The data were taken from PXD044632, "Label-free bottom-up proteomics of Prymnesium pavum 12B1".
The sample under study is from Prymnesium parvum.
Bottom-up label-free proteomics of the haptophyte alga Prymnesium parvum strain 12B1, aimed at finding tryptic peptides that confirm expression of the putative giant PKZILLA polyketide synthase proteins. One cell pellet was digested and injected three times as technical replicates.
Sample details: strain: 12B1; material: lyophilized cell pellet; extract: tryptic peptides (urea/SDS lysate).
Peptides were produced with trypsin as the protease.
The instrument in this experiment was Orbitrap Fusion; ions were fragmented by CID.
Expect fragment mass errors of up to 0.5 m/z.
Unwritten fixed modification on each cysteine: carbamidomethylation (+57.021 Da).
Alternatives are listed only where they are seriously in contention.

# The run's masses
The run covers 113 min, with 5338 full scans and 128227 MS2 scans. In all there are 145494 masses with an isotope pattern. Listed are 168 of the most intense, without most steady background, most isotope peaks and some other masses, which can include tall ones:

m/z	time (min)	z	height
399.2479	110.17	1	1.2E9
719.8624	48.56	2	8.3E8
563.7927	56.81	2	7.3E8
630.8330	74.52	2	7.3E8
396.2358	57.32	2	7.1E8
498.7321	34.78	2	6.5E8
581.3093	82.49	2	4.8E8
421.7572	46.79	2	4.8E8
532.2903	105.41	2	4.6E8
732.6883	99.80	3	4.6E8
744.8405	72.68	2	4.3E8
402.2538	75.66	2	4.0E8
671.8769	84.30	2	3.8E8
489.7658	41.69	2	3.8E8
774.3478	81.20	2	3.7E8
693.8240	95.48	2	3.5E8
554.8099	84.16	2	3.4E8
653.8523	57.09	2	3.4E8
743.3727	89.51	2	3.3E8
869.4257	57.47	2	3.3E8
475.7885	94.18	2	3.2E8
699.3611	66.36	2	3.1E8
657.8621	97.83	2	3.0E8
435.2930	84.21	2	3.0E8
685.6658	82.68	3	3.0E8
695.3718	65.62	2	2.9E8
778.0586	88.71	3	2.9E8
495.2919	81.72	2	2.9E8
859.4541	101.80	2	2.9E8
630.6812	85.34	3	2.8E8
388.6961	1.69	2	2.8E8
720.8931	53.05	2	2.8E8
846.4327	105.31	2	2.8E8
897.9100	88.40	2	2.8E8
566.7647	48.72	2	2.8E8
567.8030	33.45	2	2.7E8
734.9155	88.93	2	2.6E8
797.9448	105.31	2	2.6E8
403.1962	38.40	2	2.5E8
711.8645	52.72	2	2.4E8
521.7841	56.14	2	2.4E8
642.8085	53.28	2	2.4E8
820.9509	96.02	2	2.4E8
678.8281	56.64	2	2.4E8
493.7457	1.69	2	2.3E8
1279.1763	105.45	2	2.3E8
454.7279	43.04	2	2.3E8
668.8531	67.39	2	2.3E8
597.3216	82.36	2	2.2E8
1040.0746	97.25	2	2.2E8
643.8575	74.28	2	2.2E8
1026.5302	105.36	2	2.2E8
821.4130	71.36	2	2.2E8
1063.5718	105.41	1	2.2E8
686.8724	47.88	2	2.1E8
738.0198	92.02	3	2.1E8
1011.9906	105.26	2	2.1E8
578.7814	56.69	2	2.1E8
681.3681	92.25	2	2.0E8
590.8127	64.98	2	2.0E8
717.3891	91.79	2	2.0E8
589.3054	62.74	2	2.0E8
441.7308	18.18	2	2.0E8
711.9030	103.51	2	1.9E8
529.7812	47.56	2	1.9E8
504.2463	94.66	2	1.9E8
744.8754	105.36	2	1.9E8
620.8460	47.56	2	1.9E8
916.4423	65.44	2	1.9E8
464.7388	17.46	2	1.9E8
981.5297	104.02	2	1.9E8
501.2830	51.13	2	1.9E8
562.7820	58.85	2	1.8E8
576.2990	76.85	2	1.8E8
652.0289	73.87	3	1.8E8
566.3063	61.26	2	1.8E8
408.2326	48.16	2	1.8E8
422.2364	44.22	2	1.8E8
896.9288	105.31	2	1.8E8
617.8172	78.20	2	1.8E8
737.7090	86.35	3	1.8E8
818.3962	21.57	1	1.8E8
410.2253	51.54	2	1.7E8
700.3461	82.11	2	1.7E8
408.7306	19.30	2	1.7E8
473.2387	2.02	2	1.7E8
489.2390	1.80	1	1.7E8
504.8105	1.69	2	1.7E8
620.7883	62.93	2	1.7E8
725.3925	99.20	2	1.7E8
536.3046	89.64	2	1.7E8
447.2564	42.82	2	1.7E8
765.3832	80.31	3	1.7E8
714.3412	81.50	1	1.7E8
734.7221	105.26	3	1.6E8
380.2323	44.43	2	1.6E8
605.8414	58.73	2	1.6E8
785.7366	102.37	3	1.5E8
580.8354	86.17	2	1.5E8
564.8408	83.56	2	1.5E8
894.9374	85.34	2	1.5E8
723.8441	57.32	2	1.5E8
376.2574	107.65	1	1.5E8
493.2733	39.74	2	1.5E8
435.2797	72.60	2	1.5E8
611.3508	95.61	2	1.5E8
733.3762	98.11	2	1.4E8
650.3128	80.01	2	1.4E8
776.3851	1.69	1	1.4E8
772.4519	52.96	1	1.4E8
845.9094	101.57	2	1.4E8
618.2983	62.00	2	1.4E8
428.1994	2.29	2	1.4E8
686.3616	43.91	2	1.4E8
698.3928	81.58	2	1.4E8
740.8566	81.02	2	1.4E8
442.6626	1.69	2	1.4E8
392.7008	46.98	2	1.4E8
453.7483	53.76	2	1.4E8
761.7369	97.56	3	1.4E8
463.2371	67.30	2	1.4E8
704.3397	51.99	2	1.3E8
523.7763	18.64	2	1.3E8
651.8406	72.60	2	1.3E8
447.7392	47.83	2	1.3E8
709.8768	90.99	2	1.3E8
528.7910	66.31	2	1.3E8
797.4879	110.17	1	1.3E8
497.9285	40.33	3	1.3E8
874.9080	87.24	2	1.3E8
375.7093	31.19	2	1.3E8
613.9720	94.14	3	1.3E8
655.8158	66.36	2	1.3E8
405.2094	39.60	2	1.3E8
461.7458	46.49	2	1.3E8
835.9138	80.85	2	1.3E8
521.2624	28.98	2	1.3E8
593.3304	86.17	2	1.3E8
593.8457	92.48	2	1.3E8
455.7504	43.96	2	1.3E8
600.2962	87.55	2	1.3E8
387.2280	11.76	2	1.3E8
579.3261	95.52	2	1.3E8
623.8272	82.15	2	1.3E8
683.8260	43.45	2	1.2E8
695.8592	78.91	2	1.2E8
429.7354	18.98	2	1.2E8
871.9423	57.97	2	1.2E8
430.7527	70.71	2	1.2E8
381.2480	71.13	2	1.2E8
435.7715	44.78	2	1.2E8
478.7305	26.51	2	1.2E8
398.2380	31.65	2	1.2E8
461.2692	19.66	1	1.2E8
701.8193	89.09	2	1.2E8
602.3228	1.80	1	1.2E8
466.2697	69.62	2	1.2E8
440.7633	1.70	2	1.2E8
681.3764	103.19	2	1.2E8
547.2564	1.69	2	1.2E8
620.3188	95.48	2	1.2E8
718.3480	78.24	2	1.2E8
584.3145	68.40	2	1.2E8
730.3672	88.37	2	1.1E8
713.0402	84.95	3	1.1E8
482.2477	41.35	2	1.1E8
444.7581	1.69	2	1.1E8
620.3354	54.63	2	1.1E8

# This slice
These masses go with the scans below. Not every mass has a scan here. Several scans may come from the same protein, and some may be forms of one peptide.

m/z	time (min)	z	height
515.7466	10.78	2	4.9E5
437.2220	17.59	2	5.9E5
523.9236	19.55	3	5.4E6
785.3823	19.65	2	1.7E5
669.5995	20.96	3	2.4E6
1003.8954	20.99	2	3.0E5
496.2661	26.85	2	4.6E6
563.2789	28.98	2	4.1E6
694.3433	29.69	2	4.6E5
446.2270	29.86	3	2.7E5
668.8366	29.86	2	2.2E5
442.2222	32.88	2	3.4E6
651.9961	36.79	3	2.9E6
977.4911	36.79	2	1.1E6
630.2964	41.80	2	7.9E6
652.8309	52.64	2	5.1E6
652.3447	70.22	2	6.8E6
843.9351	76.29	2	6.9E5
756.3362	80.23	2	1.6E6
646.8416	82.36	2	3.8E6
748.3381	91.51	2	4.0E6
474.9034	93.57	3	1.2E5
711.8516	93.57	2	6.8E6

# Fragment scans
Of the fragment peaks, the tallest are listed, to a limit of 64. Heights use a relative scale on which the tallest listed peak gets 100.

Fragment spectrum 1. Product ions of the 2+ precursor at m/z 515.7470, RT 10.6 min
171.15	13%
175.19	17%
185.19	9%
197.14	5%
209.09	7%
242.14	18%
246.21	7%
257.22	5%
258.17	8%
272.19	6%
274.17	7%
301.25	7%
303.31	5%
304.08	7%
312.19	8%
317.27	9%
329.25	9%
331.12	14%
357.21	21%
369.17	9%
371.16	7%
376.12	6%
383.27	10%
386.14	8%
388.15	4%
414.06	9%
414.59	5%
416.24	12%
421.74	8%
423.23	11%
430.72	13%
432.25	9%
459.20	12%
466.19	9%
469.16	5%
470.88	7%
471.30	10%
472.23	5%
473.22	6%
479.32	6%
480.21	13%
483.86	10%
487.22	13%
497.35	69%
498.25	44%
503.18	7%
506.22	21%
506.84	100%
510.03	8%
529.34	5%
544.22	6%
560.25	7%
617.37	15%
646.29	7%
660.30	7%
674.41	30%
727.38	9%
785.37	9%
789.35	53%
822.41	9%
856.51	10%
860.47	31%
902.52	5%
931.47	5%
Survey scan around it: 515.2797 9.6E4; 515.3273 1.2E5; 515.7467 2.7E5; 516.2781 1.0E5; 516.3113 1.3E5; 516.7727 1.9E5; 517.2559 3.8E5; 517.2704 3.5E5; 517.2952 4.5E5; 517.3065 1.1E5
Interpreted peaks: 175.19 y1 +R | 246.21 y2 +A | 317.27 y3 +A | 432.25 y4 +D | 503.18 y5 +A | 560.25 y6 +G | 617.37 y7 +G | 674.41 y8 +G | 789.35 y9 +D | 860.47 y10 +A | 430.72 y10++ | 931.47 y11 +A | 466.19 y11++ | 171.15 b2 +VA | 242.14 b3 +A | 357.21 b4 +D | 471.30 b6 +GG | 785.37 b10 | 856.51 b11 +A | 329.25 a4 | 506.84 parent-H2O++
Call: VAADGGGADAAR (confident)

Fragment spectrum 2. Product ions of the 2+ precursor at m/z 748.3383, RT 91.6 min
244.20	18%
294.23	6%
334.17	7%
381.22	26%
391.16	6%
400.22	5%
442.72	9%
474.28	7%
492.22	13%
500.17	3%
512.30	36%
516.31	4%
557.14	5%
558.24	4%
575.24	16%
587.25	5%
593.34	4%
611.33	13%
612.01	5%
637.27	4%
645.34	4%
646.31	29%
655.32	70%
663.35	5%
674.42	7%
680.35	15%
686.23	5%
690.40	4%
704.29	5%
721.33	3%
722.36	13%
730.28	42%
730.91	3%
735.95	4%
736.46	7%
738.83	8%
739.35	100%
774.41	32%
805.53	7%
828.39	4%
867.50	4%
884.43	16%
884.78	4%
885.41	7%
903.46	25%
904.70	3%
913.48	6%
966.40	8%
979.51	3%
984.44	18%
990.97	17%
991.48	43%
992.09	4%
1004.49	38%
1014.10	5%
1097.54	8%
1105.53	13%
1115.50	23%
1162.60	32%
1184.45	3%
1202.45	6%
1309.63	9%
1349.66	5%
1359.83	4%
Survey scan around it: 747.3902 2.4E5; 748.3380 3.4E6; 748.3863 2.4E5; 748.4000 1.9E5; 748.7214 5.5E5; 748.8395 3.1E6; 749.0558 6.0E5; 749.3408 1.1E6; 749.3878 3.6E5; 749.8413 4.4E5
Interpreted peaks: 294.23 y2 +FK | 381.22 y3 +S | 512.30 y4 +M | 611.33 y5 +V | 774.41 y6 +Y | 903.46 y7 +E | 1004.49 y8 +T | 1105.53 y9 +T | 1162.60 y10 +G | 1309.63 y11 +F | 655.32 y11++ | 334.17 b3 +GEF | 391.16 b4 +G | 492.22 b5 +T | 722.36 b7 +TE | 984.44 b9 +YV | 1115.50 b10 +M | 1202.45 b11 +S | 1349.66 b12 +F | 646.31 y11-H2O++ | 474.28 b5-H2O | 575.24 b6-H2O | 704.29 b7-H2O | 867.50 b8-H2O | 966.40 b9-H2O | 1097.54 b10-H2O | 1184.45 b11-H2O | 739.35 parent-H2O++
Call: GEFGTTEYVMSFK (confident)

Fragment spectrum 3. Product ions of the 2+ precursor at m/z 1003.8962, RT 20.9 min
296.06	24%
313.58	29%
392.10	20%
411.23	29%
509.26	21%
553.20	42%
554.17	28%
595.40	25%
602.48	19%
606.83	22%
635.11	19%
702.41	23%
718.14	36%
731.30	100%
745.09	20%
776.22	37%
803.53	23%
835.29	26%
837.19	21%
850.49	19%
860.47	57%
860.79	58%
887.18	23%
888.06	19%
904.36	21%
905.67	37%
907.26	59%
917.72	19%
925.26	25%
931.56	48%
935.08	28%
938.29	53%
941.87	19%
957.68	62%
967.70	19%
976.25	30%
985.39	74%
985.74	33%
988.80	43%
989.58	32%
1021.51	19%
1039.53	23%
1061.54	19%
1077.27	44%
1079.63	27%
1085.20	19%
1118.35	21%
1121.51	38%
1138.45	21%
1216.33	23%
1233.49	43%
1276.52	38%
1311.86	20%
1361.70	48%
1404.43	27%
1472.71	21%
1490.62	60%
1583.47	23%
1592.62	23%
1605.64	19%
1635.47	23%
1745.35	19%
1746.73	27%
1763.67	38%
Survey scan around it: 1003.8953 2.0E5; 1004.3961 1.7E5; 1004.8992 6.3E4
Interpreted peaks: 602.48 y5 | 731.30 y6 +E | 860.47 y7 +E | 1118.35 y9 +EE | 1233.49 y10 +D | 1361.70 y11 +K | 1490.62 y12 +E | 1605.64 y13 +D | 803.53 y13++ | 1276.52 b11 | 1635.47 b14 +EET | 1763.67 b15 +Q | 1472.71 y12-H2O | 1746.73 b15-NH3
Call: GNDDDEKDEEEEETQPK (confident)

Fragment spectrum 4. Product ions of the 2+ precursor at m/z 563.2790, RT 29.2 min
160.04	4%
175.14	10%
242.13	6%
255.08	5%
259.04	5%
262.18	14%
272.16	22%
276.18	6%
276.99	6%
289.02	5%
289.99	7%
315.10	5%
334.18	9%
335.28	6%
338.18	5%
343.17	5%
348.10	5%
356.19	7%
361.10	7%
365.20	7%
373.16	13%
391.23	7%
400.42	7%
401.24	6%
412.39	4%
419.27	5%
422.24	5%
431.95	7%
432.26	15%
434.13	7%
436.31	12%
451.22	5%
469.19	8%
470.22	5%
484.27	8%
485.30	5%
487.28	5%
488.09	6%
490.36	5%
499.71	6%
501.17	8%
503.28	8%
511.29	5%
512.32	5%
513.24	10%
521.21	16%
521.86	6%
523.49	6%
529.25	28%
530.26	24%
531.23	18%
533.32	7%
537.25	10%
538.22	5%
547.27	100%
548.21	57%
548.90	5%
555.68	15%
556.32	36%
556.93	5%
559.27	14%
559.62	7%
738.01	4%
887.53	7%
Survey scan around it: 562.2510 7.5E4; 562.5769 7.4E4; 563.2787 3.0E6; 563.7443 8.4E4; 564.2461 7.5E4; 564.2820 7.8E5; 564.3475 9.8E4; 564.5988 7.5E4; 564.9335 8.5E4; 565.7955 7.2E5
Interpreted peaks: nothing assigned
Call: not identified

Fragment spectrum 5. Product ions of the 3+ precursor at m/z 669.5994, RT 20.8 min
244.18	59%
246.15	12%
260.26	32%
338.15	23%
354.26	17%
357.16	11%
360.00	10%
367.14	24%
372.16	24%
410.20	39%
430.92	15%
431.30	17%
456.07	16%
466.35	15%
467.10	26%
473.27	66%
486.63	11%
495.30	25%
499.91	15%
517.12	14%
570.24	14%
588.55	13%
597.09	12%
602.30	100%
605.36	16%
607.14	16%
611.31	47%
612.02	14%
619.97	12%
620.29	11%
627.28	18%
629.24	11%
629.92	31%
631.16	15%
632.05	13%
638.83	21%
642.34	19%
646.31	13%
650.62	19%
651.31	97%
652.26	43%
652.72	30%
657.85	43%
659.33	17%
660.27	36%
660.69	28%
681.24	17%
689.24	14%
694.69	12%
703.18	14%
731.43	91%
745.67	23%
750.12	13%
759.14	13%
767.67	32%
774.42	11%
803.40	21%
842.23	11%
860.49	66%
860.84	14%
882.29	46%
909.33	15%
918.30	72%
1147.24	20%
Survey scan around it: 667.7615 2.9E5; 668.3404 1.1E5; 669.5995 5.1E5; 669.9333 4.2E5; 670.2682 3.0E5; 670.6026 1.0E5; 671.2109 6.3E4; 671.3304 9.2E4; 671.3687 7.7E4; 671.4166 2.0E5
Same neutral mass as scan 3, in a different charge state and at about the same time. The peaks in common include that scan's y5, y6, y7 and y13++.
Interpreted peaks: 244.18 y2 +PK | 372.16 y3 +Q | 473.27 y4 +T | 602.30 y5 +E | 731.43 y6 +E | 860.49 y7 +E | 430.92 y7++ | 495.30 y8++ +E | 681.24 y11++ +KDE | 803.40 y13++ +DE | 860.84 y14++ +D | 918.30 y15++ +D | 517.12 b5 | 646.31 b6 +E | 774.42 b7 +K | 638.83 b11++ | 703.18 b12++ +E | 767.67 b13++ +E | 882.29 b15++ +TQ | 354.26 y3-H2O | 629.92 b11-H2O++
Call: GNDDDEKDEEEEETQPK (confident)

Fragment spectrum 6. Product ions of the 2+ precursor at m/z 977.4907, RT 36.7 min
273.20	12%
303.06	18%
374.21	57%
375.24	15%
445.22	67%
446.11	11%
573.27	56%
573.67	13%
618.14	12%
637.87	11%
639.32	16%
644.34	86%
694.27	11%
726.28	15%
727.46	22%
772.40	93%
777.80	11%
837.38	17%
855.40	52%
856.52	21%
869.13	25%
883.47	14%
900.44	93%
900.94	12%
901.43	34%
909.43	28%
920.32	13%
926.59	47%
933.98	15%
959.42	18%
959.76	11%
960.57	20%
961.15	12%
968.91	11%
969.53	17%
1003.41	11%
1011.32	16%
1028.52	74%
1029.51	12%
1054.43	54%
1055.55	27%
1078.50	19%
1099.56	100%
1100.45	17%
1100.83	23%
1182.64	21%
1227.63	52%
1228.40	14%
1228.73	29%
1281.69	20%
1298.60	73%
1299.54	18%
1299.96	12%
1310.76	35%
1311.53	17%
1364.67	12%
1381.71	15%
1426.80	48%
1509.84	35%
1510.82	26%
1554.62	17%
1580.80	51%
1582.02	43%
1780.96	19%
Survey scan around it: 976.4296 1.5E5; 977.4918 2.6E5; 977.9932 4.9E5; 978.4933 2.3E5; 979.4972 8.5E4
Interpreted peaks: 303.06 y2 +QR | 374.21 y3 +A | 445.22 y4 +A | 573.27 y5 +Q | 644.34 y6 +A | 772.40 y7 +Q | 900.44 y8 +Q | 1028.52 y9 +Q | 1099.56 y10 +A | 1227.63 y11 +Q | 1298.60 y12 +A | 1426.80 y13 +Q | 777.80 y14++ +Q | 727.46 b7 | 855.40 b8 +Q | 926.59 b9 +A | 1054.43 b10 +Q | 1182.64 b11 +Q | 1310.76 b12 +Q | 1381.71 b13 +A | 1509.84 b14 +Q | 1580.80 b15 +A | 883.47 y8-NH3 | 1281.69 y12-NH3 | 639.32 b6-NH3 | 837.38 b8-H2O | 909.43 b9-NH3 | 1364.67 b13-NH3 | 375.24 y3 M+1 | 446.11 y4 M+1 | 856.52 b8 M+1 | 1029.51 y9 M+1 | 1055.55 b10 M+1 | 1100.45 y10 M+1 | 1299.54 y12 M+1 | 1510.82 b14 M+1
Call: LSAQQQAQAQQQAQAAQR (confident)

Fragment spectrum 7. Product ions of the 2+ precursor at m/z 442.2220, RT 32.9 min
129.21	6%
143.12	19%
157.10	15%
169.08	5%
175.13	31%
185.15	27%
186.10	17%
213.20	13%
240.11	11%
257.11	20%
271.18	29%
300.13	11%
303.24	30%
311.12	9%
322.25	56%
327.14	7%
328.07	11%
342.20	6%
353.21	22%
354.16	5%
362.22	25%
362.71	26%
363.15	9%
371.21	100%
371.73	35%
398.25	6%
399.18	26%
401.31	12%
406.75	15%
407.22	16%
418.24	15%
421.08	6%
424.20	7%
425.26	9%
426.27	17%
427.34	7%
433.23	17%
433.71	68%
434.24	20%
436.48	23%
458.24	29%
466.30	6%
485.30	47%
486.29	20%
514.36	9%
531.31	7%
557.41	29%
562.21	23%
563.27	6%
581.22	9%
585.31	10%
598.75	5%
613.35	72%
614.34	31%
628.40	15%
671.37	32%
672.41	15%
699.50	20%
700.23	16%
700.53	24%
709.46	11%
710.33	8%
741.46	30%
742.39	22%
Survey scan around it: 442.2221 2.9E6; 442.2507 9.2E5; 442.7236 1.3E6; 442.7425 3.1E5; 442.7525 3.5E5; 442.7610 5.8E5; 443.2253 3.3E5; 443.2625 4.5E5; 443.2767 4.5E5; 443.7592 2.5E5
Interpreted peaks: 175.13 y1 +R | 322.25 y2 +F | 485.30 y3 +Y | 613.35 y4 +Q | 741.46 y5 +Q | 371.21 y5++ | 406.75 y6++ +A | 143.12 b2 +AA | 271.18 b3 +Q | 399.18 b4 +Q | 562.21 b5 +Y | 709.46 b6 +F | 157.10 y1-H2O | 433.71 parent-H2O++ | 486.29 y3 M+1 | 563.27 b5 M+1 | 614.34 y4 M+1
Call: AAQQYFR (confident)

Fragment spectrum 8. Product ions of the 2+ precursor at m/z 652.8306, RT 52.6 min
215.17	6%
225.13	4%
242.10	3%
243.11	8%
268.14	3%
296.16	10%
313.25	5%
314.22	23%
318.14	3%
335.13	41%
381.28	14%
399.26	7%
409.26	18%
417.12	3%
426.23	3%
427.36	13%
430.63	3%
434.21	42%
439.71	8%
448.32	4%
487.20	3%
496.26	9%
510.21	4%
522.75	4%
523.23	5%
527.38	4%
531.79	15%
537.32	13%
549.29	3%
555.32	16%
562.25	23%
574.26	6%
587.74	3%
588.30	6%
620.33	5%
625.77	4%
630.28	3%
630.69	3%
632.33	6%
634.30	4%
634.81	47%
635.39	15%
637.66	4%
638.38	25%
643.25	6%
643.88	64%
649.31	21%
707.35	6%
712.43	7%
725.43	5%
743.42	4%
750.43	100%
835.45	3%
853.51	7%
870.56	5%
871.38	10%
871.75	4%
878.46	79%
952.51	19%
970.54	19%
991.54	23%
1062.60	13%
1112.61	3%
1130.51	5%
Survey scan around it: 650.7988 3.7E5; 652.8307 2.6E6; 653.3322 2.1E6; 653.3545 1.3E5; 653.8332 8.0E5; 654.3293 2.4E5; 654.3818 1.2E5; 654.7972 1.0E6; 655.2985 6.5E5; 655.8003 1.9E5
Interpreted peaks: 335.13 y2 +CR | 434.21 y3 +V | 562.25 y4 +Q | 649.31 y5 +S | 750.43 y6 +T | 878.46 y7 +Q | 439.71 y7++ | 991.54 y8 +L | 496.26 y8++ | 1062.60 y9 +A | 531.79 y9++ | 588.30 y10++ +L | 243.11 b2 +EL | 314.22 b3 +A | 427.36 b4 +L | 555.32 b5 +Q | 743.42 b7 +TS | 871.38 b8 +Q | 970.54 b9 +V | 1130.51 b10 +C | 318.14 y2-NH3 | 417.12 y3-NH3 | 632.33 y5-NH3 | 225.13 b2-H2O | 296.16 b3-H2O | 409.26 b4-H2O | 537.32 b5-H2O | 638.38 b6-H2O | 725.43 b7-H2O | 853.51 b8-H2O | 952.51 b9-H2O | 1112.61 b10-H2O | 215.17 a2 | 399.26 a4 | 527.38 a5 | 643.88 parent-H2O++
Call: ELALQTSQVCR (confident)

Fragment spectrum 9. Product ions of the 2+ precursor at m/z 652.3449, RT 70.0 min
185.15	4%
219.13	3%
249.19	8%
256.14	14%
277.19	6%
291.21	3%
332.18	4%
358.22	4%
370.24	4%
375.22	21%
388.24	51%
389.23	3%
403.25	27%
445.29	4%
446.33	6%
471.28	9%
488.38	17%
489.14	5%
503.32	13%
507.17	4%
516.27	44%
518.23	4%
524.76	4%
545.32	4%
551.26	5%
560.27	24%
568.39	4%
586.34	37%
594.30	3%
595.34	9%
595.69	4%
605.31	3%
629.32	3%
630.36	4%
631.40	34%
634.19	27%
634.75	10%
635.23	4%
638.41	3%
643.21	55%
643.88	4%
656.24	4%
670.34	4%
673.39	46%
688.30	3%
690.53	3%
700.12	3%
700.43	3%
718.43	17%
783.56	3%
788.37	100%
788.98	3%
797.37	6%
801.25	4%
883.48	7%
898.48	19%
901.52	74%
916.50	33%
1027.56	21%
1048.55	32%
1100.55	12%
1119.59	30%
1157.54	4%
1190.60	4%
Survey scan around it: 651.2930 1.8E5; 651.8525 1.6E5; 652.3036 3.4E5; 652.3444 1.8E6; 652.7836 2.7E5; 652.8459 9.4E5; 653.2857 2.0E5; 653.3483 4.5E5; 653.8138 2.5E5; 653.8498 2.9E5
Interpreted peaks: 291.21 y3 +SGK | 388.24 y4 +P | 586.34 y6 +PT | 673.39 y7 +S | 788.37 y8 +D | 901.52 y9 +L | 1048.55 y10 +F | 524.76 y10++ | 1119.59 y11 +A | 560.27 y11++ | 1190.60 y12 +A | 185.15 b2 +LA | 256.14 b3 +A | 403.25 b4 +F | 516.27 b5 +L | 631.40 b6 +D | 718.43 b7 +S | 916.50 b9 +PT | 1100.55 b11 +PS | 1157.54 b12 +G | 370.24 y4-H2O | 471.28 y5-H2O | 568.39 y6-H2O | 883.48 y9-H2O | 700.43 b7-H2O | 797.37 b8-H2O | 898.48 b9-H2O | 375.22 a4 | 488.38 a5 | 643.21 parent-H2O++ | 389.23 y4 M+1
Call: LAAFLDSPTPSGK (confident)

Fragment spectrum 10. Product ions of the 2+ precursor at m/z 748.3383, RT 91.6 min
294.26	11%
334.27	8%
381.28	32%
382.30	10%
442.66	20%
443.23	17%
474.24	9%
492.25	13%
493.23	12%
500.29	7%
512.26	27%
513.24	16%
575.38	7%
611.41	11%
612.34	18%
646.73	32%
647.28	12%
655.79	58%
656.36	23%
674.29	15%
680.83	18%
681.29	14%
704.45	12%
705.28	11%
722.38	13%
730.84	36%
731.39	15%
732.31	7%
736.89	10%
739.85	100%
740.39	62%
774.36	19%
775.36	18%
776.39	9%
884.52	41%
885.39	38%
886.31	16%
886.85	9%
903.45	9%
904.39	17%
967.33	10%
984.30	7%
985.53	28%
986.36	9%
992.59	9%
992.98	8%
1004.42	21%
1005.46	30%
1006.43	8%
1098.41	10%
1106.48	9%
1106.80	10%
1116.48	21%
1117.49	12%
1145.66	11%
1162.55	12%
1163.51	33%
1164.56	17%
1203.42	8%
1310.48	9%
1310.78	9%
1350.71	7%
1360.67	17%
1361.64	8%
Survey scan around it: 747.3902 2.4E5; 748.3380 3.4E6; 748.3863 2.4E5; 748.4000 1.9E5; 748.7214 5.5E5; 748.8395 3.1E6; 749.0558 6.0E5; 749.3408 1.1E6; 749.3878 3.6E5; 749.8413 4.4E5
Same precursor as scan 2 and at about the same time. Recurring here: scan 2's y3, y4, y5, y6, y7, y8, y10 and y11++.
Interpreted peaks: 294.26 y2 +FK | 381.28 y3 +S | 512.26 y4 +M | 611.41 y5 +V | 774.36 y6 +Y | 903.45 y7 +E | 1004.42 y8 +T | 1162.55 y10 +GT | 655.79 y11++ +F | 334.27 b3 +GEF | 492.25 b5 +GT | 722.38 b7 +TE | 984.30 b9 +YV | 474.24 b5-H2O | 575.38 b6-H2O | 382.30 y3 M+1
Call: GEFGTTEYVMSFK (confident)

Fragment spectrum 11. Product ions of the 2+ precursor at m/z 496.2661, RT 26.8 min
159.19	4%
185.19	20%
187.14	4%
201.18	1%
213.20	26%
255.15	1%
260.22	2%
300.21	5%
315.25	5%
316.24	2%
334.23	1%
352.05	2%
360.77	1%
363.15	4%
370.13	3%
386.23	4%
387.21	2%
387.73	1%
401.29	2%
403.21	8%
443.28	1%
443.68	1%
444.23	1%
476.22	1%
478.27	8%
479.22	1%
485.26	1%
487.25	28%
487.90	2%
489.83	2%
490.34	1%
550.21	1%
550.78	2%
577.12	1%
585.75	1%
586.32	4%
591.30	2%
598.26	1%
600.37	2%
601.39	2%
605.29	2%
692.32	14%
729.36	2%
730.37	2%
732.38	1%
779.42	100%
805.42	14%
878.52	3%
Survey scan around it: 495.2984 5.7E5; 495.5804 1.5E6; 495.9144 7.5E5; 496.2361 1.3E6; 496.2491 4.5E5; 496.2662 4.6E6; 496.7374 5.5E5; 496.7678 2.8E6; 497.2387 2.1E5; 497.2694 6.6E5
Interpreted peaks: 605.29 y5 | 692.32 y6 +S | 779.42 y7 +S | 878.52 y8 +V | 213.20 b2 +IV | 300.21 b3 +S | 732.38 b7 | 586.32 b6-NH3 | 185.19 a2 | 487.25 parent-H2O++
Call: IVSSSEELK (confident)

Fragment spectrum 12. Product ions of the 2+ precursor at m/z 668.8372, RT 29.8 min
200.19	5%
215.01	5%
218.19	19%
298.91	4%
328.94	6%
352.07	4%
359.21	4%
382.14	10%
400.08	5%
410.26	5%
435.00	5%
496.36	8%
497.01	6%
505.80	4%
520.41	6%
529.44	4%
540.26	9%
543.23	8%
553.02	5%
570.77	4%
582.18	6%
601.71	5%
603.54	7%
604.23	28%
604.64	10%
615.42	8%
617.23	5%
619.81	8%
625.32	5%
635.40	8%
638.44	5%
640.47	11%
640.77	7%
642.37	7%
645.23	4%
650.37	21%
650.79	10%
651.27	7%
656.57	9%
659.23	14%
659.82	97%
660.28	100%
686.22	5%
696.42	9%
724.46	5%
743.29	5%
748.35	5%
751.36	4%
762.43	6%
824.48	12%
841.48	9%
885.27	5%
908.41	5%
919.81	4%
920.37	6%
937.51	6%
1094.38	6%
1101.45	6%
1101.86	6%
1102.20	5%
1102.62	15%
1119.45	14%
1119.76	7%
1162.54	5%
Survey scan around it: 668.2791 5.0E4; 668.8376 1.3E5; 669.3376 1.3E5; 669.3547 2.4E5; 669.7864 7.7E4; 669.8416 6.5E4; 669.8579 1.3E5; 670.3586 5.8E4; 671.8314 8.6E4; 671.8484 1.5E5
Interpreted peaks: 218.19 y2 +AK | 625.32 y5 +EYD | 696.42 y6 +A | 824.48 y7 +K | 937.51 y8 +L | 841.48 b8 | 1119.45 b10 +YD | 382.14 b4-H2O | 1102.62 b10-NH3 | 660.28 parent-H2O++
Call: QAAELKAEYDAK (confident)

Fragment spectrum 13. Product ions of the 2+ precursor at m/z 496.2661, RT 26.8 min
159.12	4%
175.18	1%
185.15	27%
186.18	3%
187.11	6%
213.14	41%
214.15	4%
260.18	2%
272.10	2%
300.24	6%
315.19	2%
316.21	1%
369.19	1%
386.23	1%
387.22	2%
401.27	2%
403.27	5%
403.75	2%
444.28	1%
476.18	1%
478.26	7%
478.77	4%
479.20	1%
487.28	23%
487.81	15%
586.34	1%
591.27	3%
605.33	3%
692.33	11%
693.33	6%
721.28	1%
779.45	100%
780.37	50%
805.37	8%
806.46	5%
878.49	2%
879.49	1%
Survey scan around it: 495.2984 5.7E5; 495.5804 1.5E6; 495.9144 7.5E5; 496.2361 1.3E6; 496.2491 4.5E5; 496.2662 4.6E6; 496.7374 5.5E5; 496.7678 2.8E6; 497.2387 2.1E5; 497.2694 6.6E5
Same precursor as scan 11 and at about the same time. Recurring here: that scan's b2, b3, y5, y6 and y7.
Interpreted peaks: 260.18 y2 +LK | 605.33 y5 +SEE | 692.33 y6 +S | 779.45 y7 +S | 213.14 b2 +IV | 300.24 b3 +S | 387.22 b4 +S | 185.15 a2 | 487.28 parent-H2O++ | 780.37 y7 M+1
Call: IVSSSEELK (confident)

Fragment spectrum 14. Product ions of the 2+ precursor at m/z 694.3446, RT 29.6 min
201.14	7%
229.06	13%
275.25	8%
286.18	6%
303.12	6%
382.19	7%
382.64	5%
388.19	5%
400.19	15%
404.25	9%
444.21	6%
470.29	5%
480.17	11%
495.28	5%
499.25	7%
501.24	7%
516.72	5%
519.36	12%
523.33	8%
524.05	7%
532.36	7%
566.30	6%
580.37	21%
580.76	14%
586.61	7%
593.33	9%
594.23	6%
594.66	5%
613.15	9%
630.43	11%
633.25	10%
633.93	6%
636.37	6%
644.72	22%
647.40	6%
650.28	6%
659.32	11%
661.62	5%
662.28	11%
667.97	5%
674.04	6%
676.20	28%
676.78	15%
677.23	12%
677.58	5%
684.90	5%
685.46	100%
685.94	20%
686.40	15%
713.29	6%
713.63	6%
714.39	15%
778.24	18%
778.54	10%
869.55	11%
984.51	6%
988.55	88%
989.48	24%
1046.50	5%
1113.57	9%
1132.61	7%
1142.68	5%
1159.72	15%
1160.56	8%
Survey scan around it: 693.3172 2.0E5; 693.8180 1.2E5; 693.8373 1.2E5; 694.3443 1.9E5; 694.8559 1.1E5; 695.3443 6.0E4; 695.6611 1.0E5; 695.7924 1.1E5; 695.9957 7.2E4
Interpreted peaks: 275.25 y2 +KK | 404.25 y3 +E | 519.36 y4 +D | 647.40 y5 +Q | 778.24 y6 +M | 988.55 y8 +PI | 1159.72 y10 +GN | 580.37 y10++ | 229.06 b2 +VE | 286.18 b3 +G | 400.19 b4 +N | 869.55 b8 | 984.51 b9 +D | 1113.57 b10 +E | 630.43 y5-NH3 | 1142.68 y10-NH3 | 382.19 b4-H2O | 480.17 b5-NH3 | 593.33 b6-NH3 | 201.14 a2 | 685.46 parent-H2O++ | 989.48 y8 M+1 | 1160.56 y10 M+1
Call: VEGNPIMQDEKK (confident)

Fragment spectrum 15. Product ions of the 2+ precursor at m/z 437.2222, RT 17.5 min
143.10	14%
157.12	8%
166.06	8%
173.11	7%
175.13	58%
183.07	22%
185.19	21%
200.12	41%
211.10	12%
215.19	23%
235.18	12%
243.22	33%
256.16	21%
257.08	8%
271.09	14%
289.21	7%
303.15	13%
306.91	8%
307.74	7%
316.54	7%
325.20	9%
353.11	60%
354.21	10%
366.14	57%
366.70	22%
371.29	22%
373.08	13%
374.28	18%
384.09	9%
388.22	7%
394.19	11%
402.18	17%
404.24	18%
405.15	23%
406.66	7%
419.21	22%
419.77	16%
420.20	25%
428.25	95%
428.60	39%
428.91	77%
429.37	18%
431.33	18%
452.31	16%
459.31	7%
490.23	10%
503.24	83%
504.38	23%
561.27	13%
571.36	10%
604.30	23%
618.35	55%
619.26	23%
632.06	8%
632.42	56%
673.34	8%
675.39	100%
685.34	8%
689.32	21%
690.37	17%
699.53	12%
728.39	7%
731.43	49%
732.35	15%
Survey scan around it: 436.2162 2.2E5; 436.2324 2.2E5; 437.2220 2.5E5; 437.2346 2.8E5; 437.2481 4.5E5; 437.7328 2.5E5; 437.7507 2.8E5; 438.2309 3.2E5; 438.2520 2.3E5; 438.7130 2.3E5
Interpreted peaks: 175.13 y1 +R | 303.15 y2 +Q | 374.28 y3 +A | 503.24 y4 +E | 618.35 y5 +D | 731.43 y6 +L | 366.14 y6++ | 143.10 b2 +AA | 256.16 b3 +L | 371.29 b4 +D | 571.36 b6 +EA | 699.53 b7 +Q | 157.12 y1-H2O | 428.25 parent-H2O++ | 504.38 y4 M+1 | 619.26 y5 M+1 | 732.35 y6 M+1
Call: AALDEAQR (confident)

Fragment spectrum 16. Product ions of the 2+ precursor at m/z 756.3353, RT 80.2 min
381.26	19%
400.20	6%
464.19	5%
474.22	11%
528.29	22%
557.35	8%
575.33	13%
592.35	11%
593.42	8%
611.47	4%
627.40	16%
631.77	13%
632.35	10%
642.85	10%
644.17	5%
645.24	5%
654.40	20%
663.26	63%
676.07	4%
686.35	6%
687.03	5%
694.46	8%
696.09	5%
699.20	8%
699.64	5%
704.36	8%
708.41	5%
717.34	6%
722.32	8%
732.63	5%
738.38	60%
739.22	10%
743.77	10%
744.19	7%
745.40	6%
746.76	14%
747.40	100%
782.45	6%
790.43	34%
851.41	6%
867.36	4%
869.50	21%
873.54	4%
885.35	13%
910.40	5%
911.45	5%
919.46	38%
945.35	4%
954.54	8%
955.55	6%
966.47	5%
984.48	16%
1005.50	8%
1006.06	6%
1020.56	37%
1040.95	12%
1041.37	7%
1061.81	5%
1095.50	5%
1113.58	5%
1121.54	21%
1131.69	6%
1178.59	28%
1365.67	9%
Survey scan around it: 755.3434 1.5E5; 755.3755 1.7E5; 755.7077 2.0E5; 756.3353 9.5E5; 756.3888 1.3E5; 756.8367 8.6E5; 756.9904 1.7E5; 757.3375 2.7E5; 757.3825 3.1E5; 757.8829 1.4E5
Compared with scan 2, this peptide measures about 15.99 Da heavier. The peaks in common include that scan's b7, b9 and y3. Moved by the same mass: scan 2's b12 to 1365.67, y4 to 528.29, y5 to 627.40, y6 to 790.43, y7 to 919.46.
Interpreted peaks: 381.26 y3 +SFK | 528.29 y4 +M[Oxidation] | 627.40 y5 +V | 790.43 y6 +Y | 919.46 y7 +E | 1020.56 y8 +T | 1121.54 y9 +T | 1178.59 y10 +G | 663.26 y11++ +F | 722.32 b7 | 885.35 b8 +Y | 984.48 b9 +V | 1365.67 b12 +M[Oxidation]SF | 654.40 y11-H2O++ | 474.22 b5-H2O | 575.33 b6-H2O | 704.36 b7-H2O | 867.36 b8-H2O | 966.47 b9-H2O | 1113.58 b10-H2O | 464.19 a5 | 747.40 parent-H2O++
Call: GEFGTTEYVM[Oxidation]SFK (confident)

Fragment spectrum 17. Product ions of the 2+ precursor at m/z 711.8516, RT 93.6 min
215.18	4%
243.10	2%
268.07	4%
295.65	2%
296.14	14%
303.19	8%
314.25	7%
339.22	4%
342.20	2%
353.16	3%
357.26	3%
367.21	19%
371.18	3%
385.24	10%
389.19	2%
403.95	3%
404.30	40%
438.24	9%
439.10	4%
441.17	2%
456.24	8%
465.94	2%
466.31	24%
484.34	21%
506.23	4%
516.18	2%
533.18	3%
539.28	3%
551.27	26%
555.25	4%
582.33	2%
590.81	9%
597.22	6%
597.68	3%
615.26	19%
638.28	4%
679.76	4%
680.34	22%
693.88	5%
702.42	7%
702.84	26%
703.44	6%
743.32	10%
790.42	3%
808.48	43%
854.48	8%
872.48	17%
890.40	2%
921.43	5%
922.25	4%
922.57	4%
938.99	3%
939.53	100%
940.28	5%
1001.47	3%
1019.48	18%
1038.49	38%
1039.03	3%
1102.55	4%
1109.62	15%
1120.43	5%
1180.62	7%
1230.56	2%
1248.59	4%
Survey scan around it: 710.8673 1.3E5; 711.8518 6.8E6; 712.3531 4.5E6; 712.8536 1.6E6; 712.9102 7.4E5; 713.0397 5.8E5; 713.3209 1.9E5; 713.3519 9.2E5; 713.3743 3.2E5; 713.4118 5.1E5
Interpreted peaks: 303.19 y2 +QR | 404.30 y3 +T | 551.27 y4 +F | 680.34 y5 +E | 808.48 y6 +Q | 939.53 y7 +M | 1038.49 y8 +V | 1109.62 y9 +A | 1180.62 y10 +A | 590.81 y10++ | 243.10 b2 +EL | 314.25 b3 +A | 385.24 b4 +A | 484.34 b5 +V | 615.26 b6 +M | 743.32 b7 +Q | 872.48 b8 +E | 1019.48 b9 +F | 1120.43 b10 +T | 1248.59 b11 +Q | 790.42 y6-H2O | 921.43 y7-H2O | 296.14 b3-H2O | 367.21 b4-H2O | 466.31 b5-H2O | 854.48 b8-H2O | 1001.47 b9-H2O | 1102.55 b10-H2O | 1230.56 b11-H2O | 215.18 a2 | 357.26 a4 | 456.24 a5 | 702.84 parent-H2O++
Call: ELAAVMQEFTQR (confident)

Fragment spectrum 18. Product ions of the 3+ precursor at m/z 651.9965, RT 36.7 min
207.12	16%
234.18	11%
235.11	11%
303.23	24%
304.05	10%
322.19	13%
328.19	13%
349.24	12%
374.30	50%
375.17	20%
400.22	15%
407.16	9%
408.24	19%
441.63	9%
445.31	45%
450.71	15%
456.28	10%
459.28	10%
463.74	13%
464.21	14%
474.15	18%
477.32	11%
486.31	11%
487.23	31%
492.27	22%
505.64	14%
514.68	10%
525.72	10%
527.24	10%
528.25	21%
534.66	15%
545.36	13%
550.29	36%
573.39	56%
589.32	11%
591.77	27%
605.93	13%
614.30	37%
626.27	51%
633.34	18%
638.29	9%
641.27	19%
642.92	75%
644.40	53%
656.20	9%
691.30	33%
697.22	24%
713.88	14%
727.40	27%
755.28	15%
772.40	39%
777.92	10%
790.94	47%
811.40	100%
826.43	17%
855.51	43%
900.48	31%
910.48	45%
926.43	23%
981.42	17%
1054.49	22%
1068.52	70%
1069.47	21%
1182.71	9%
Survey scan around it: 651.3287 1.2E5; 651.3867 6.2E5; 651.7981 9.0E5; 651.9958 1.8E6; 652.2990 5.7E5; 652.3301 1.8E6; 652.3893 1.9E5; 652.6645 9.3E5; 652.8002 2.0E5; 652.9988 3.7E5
Same neutral mass as scan 6, at another charge and at about the same time. Recurring here: scan 6's y2, y3, y4, y5, y6, y7, y8 and y14++.
Interpreted peaks: 303.23 y2 +QR | 374.30 y3 +A | 445.31 y4 +A | 573.39 y5 +Q | 644.40 y6 +A | 772.40 y7 +Q | 900.48 y8 +Q | 514.68 y9++ +Q | 550.29 y10++ +A | 614.30 y11++ +Q | 713.88 y13++ +QA | 777.92 y14++ +Q | 400.22 b4 | 528.25 b5 +Q | 727.40 b7 +QA | 855.51 b8 +Q | 926.43 b9 +A | 463.74 b9++ | 1054.49 b10 +Q | 1182.71 b11 +Q | 591.77 b11++ | 691.30 b13++ +QA | 790.94 b15++ +QA | 826.43 b16++ +A | 638.29 b6-H2O
Call: LSAQQQAQAQQQAQAAQR (confident)

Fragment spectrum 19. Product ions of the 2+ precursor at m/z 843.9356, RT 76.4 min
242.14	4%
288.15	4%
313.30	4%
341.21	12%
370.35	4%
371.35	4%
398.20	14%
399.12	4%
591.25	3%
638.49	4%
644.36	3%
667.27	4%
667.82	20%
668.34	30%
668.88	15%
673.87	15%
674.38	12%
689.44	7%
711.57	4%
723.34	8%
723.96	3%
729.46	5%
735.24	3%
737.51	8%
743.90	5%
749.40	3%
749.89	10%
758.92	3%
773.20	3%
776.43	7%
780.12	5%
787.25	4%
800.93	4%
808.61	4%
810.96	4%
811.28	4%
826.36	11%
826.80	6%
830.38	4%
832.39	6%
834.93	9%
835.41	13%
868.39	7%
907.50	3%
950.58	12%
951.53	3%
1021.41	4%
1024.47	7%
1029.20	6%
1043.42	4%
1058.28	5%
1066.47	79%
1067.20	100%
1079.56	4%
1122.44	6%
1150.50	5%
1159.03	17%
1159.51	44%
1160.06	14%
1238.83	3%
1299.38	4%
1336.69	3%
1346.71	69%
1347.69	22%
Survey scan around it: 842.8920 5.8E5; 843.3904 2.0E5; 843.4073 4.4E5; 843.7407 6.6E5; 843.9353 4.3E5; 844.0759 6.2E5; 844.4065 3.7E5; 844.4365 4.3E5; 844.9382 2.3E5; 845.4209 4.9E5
Interpreted peaks: 735.24 y6 | 950.58 y9 +GSA | 1021.41 y10 +A | 1150.50 y11 +E | 1346.71 y13 +PV | 673.87 y13++ | 758.92 y15++ +AV | 808.61 y16++ +V | 341.21 b4 | 737.51 b8 | 749.89 y15-H2O++ | 776.43 b9-H2O | 313.30 a4 | 638.49 a7 | 834.93 parent-H2O++ | 951.53 y9 M+1 | 1347.69 y13 M+1
Call: AVAVPVEAGSACVSELK (confident)

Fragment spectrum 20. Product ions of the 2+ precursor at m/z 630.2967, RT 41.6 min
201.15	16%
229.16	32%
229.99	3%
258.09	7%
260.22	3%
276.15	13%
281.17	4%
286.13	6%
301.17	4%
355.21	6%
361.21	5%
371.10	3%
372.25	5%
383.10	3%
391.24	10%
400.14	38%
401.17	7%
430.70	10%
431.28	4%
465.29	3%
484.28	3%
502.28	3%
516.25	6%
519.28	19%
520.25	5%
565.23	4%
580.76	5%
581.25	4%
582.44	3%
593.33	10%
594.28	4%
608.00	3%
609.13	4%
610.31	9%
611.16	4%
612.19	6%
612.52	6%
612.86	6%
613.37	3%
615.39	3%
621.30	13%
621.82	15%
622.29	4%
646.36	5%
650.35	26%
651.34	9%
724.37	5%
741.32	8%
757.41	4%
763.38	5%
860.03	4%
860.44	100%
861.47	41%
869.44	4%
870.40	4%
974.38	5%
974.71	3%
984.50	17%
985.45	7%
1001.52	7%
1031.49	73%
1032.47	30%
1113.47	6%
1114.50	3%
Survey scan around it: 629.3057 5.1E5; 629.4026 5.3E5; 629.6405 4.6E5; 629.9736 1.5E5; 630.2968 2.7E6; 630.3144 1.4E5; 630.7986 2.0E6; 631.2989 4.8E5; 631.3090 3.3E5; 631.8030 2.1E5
Relative to scan 14, the neutral mass is about 128.10 Da lighter. Recurring here: that scan's b2, b3, b4, b8, b9 and b10. Shifted by that mass: scan 14's y3 to 276.15 (y2 here), y4 to 391.24 (y3 here), y5 to 519.28 (y4 here), y6 to 650.35 (y5 here), y8 to 860.44 (y7 here).
Interpreted peaks: 276.15 y2 +EK | 391.24 y3 +D | 519.28 y4 +Q | 650.35 y5 +M | 763.38 y6 +I | 860.44 y7 +P | 430.70 y7++ | 1031.49 y9 +GN | 516.25 y9++ | 580.76 y10++ +E | 229.16 b2 +VE | 286.13 b3 +G | 400.14 b4 +N | 610.31 b6 +PI | 741.32 b7 +M | 869.44 b8 +Q | 984.50 b9 +D | 1113.47 b10 +E | 502.28 y4-NH3 | 383.10 b4-NH3 | 593.33 b6-NH3 | 724.37 b7-NH3 | 201.15 a2 | 372.25 a4 | 621.30 parent-H2O++ | 401.17 b4 M+1 | 520.25 y4 M+1 | 594.28 b6-NH3 M+1 | 611.16 b6 M+1 | 651.34 y5 M+1 | 861.47 y7 M+1 | 985.45 b9 M+1 | 1032.47 y9 M+1 | 1114.50 b10 M+1
Call: VEGNPIMQDEK (confident)

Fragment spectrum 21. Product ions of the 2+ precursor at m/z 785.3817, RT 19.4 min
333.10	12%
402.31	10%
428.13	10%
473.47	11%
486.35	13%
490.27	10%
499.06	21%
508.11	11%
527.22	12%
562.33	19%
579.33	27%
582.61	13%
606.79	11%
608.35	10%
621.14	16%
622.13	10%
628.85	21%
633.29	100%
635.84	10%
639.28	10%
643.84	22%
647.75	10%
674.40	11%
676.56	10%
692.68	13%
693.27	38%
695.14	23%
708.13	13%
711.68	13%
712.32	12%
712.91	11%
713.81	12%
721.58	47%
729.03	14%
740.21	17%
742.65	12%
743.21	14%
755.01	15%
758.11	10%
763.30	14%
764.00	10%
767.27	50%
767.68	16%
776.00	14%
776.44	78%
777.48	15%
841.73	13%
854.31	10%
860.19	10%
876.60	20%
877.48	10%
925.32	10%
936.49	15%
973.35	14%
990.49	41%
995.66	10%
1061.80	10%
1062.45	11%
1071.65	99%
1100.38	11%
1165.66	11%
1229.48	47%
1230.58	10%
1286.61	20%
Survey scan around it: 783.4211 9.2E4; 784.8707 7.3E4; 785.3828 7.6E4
Interpreted peaks: 333.10 y3 +GEK | 527.22 y5 +GH | 674.40 y6 +F | 1071.65 y10 | 628.85 y12++ +GK | 499.06 b5 | 695.14 b7 +PV | 1100.38 b11 | 743.21 y7-H2O | 776.44 parent-H2O++
Call: TPDGKPVNSFGHGEK (confident)

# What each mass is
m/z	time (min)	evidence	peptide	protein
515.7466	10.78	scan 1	VAADGGGADAAR	Nucleotide-diphospho-sugar transferase domain-containing protein (A0AB34ISM5)
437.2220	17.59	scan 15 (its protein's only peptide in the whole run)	AALDEAQR	Fatty acid hydroxylase domain-containing protein (A0AB34J1N3) (rests on one peptide)
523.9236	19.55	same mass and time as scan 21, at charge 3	TPDGKPVNSFGHGEK	inorganic diphosphatase (A0AB34IS95)
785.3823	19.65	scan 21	TPDGKPVNSFGHGEK	inorganic diphosphatase (A0AB34IS95)
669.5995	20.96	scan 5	GNDDDEKDEEEEETQPK	HMG box domain-containing protein (A0AB34INW2)
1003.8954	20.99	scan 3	GNDDDEKDEEEEETQPK	HMG box domain-containing protein (A0AB34INW2)
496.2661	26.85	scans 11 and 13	IVSSSEELK	HMG box domain-containing protein (A0AB34INW2)
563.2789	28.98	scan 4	no label	-
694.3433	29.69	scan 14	VEGNPIMQDEKK	inorganic diphosphatase (A0AB34IS95)
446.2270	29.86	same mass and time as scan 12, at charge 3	QAAELKAEYDAK	HMG box domain-containing protein (A0AB34INW2)
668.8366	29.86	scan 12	QAAELKAEYDAK	HMG box domain-containing protein (A0AB34INW2)
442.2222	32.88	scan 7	AAQQYFR	Proteasome subunit alpha type (A0AB34JLN7)
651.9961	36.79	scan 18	LSAQQQAQAQQQAQAAQR	RNA helicase (A0AB34IBQ4)
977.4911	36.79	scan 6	LSAQQQAQAQQQAQAAQR	RNA helicase (A0AB34IBQ4)
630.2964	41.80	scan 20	VEGNPIMQDEK	inorganic diphosphatase (A0AB34IS95)
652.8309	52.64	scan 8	ELALQTSQVCR	RNA helicase (A0AB34IBQ4)
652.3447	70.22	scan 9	LAAFLDSPTPSGK	HMG box domain-containing protein (A0AB34INW2)
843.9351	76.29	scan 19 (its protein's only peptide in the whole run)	AVAVPVEAGSACVSELK	Uncharacterized protein (A0AB34IIF1) (rests on one peptide)
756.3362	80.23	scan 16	GEFGTTEYVM[Oxidation]SFK	inorganic diphosphatase (A0AB34IS95)
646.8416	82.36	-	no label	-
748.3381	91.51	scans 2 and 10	GEFGTTEYVMSFK	inorganic diphosphatase (A0AB34IS95)
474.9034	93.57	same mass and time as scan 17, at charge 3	ELAAVMQEFTQR	Proteasome subunit alpha type (A0AB34JLN7)
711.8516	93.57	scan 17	ELAAVMQEFTQR	Proteasome subunit alpha type (A0AB34JLN7)

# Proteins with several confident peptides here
- Scans 2, 10, 14, 16, 20 and 21: 4 peptides of inorganic diphosphatase (AB1Y20_007923, A0AB34IS95). These scans cover residues 45-57, 98-109 and 226-240 of its 276 residues.
- Scans 3, 5, 9, 11, 12 and 13: 4 peptides of HMG box domain-containing protein (AB1Y20_011302, A0AB34INW2). These scans cover residues 64-72, 140-152, 238-249 and 358-374 of its 380 residues.
- Scans 6, 8 and 18: 2 peptides of RNA helicase (AB1Y20_017100, A0AB34IBQ4). These scans cover residues 11-28 and 221-231 of its 517 residues.
- Scans 7 and 17: 2 peptides of Proteasome subunit alpha type (AB1Y20_021481, A0AB34JLN7). These scans cover residues 93-99 and 113-124 of its 235 residues.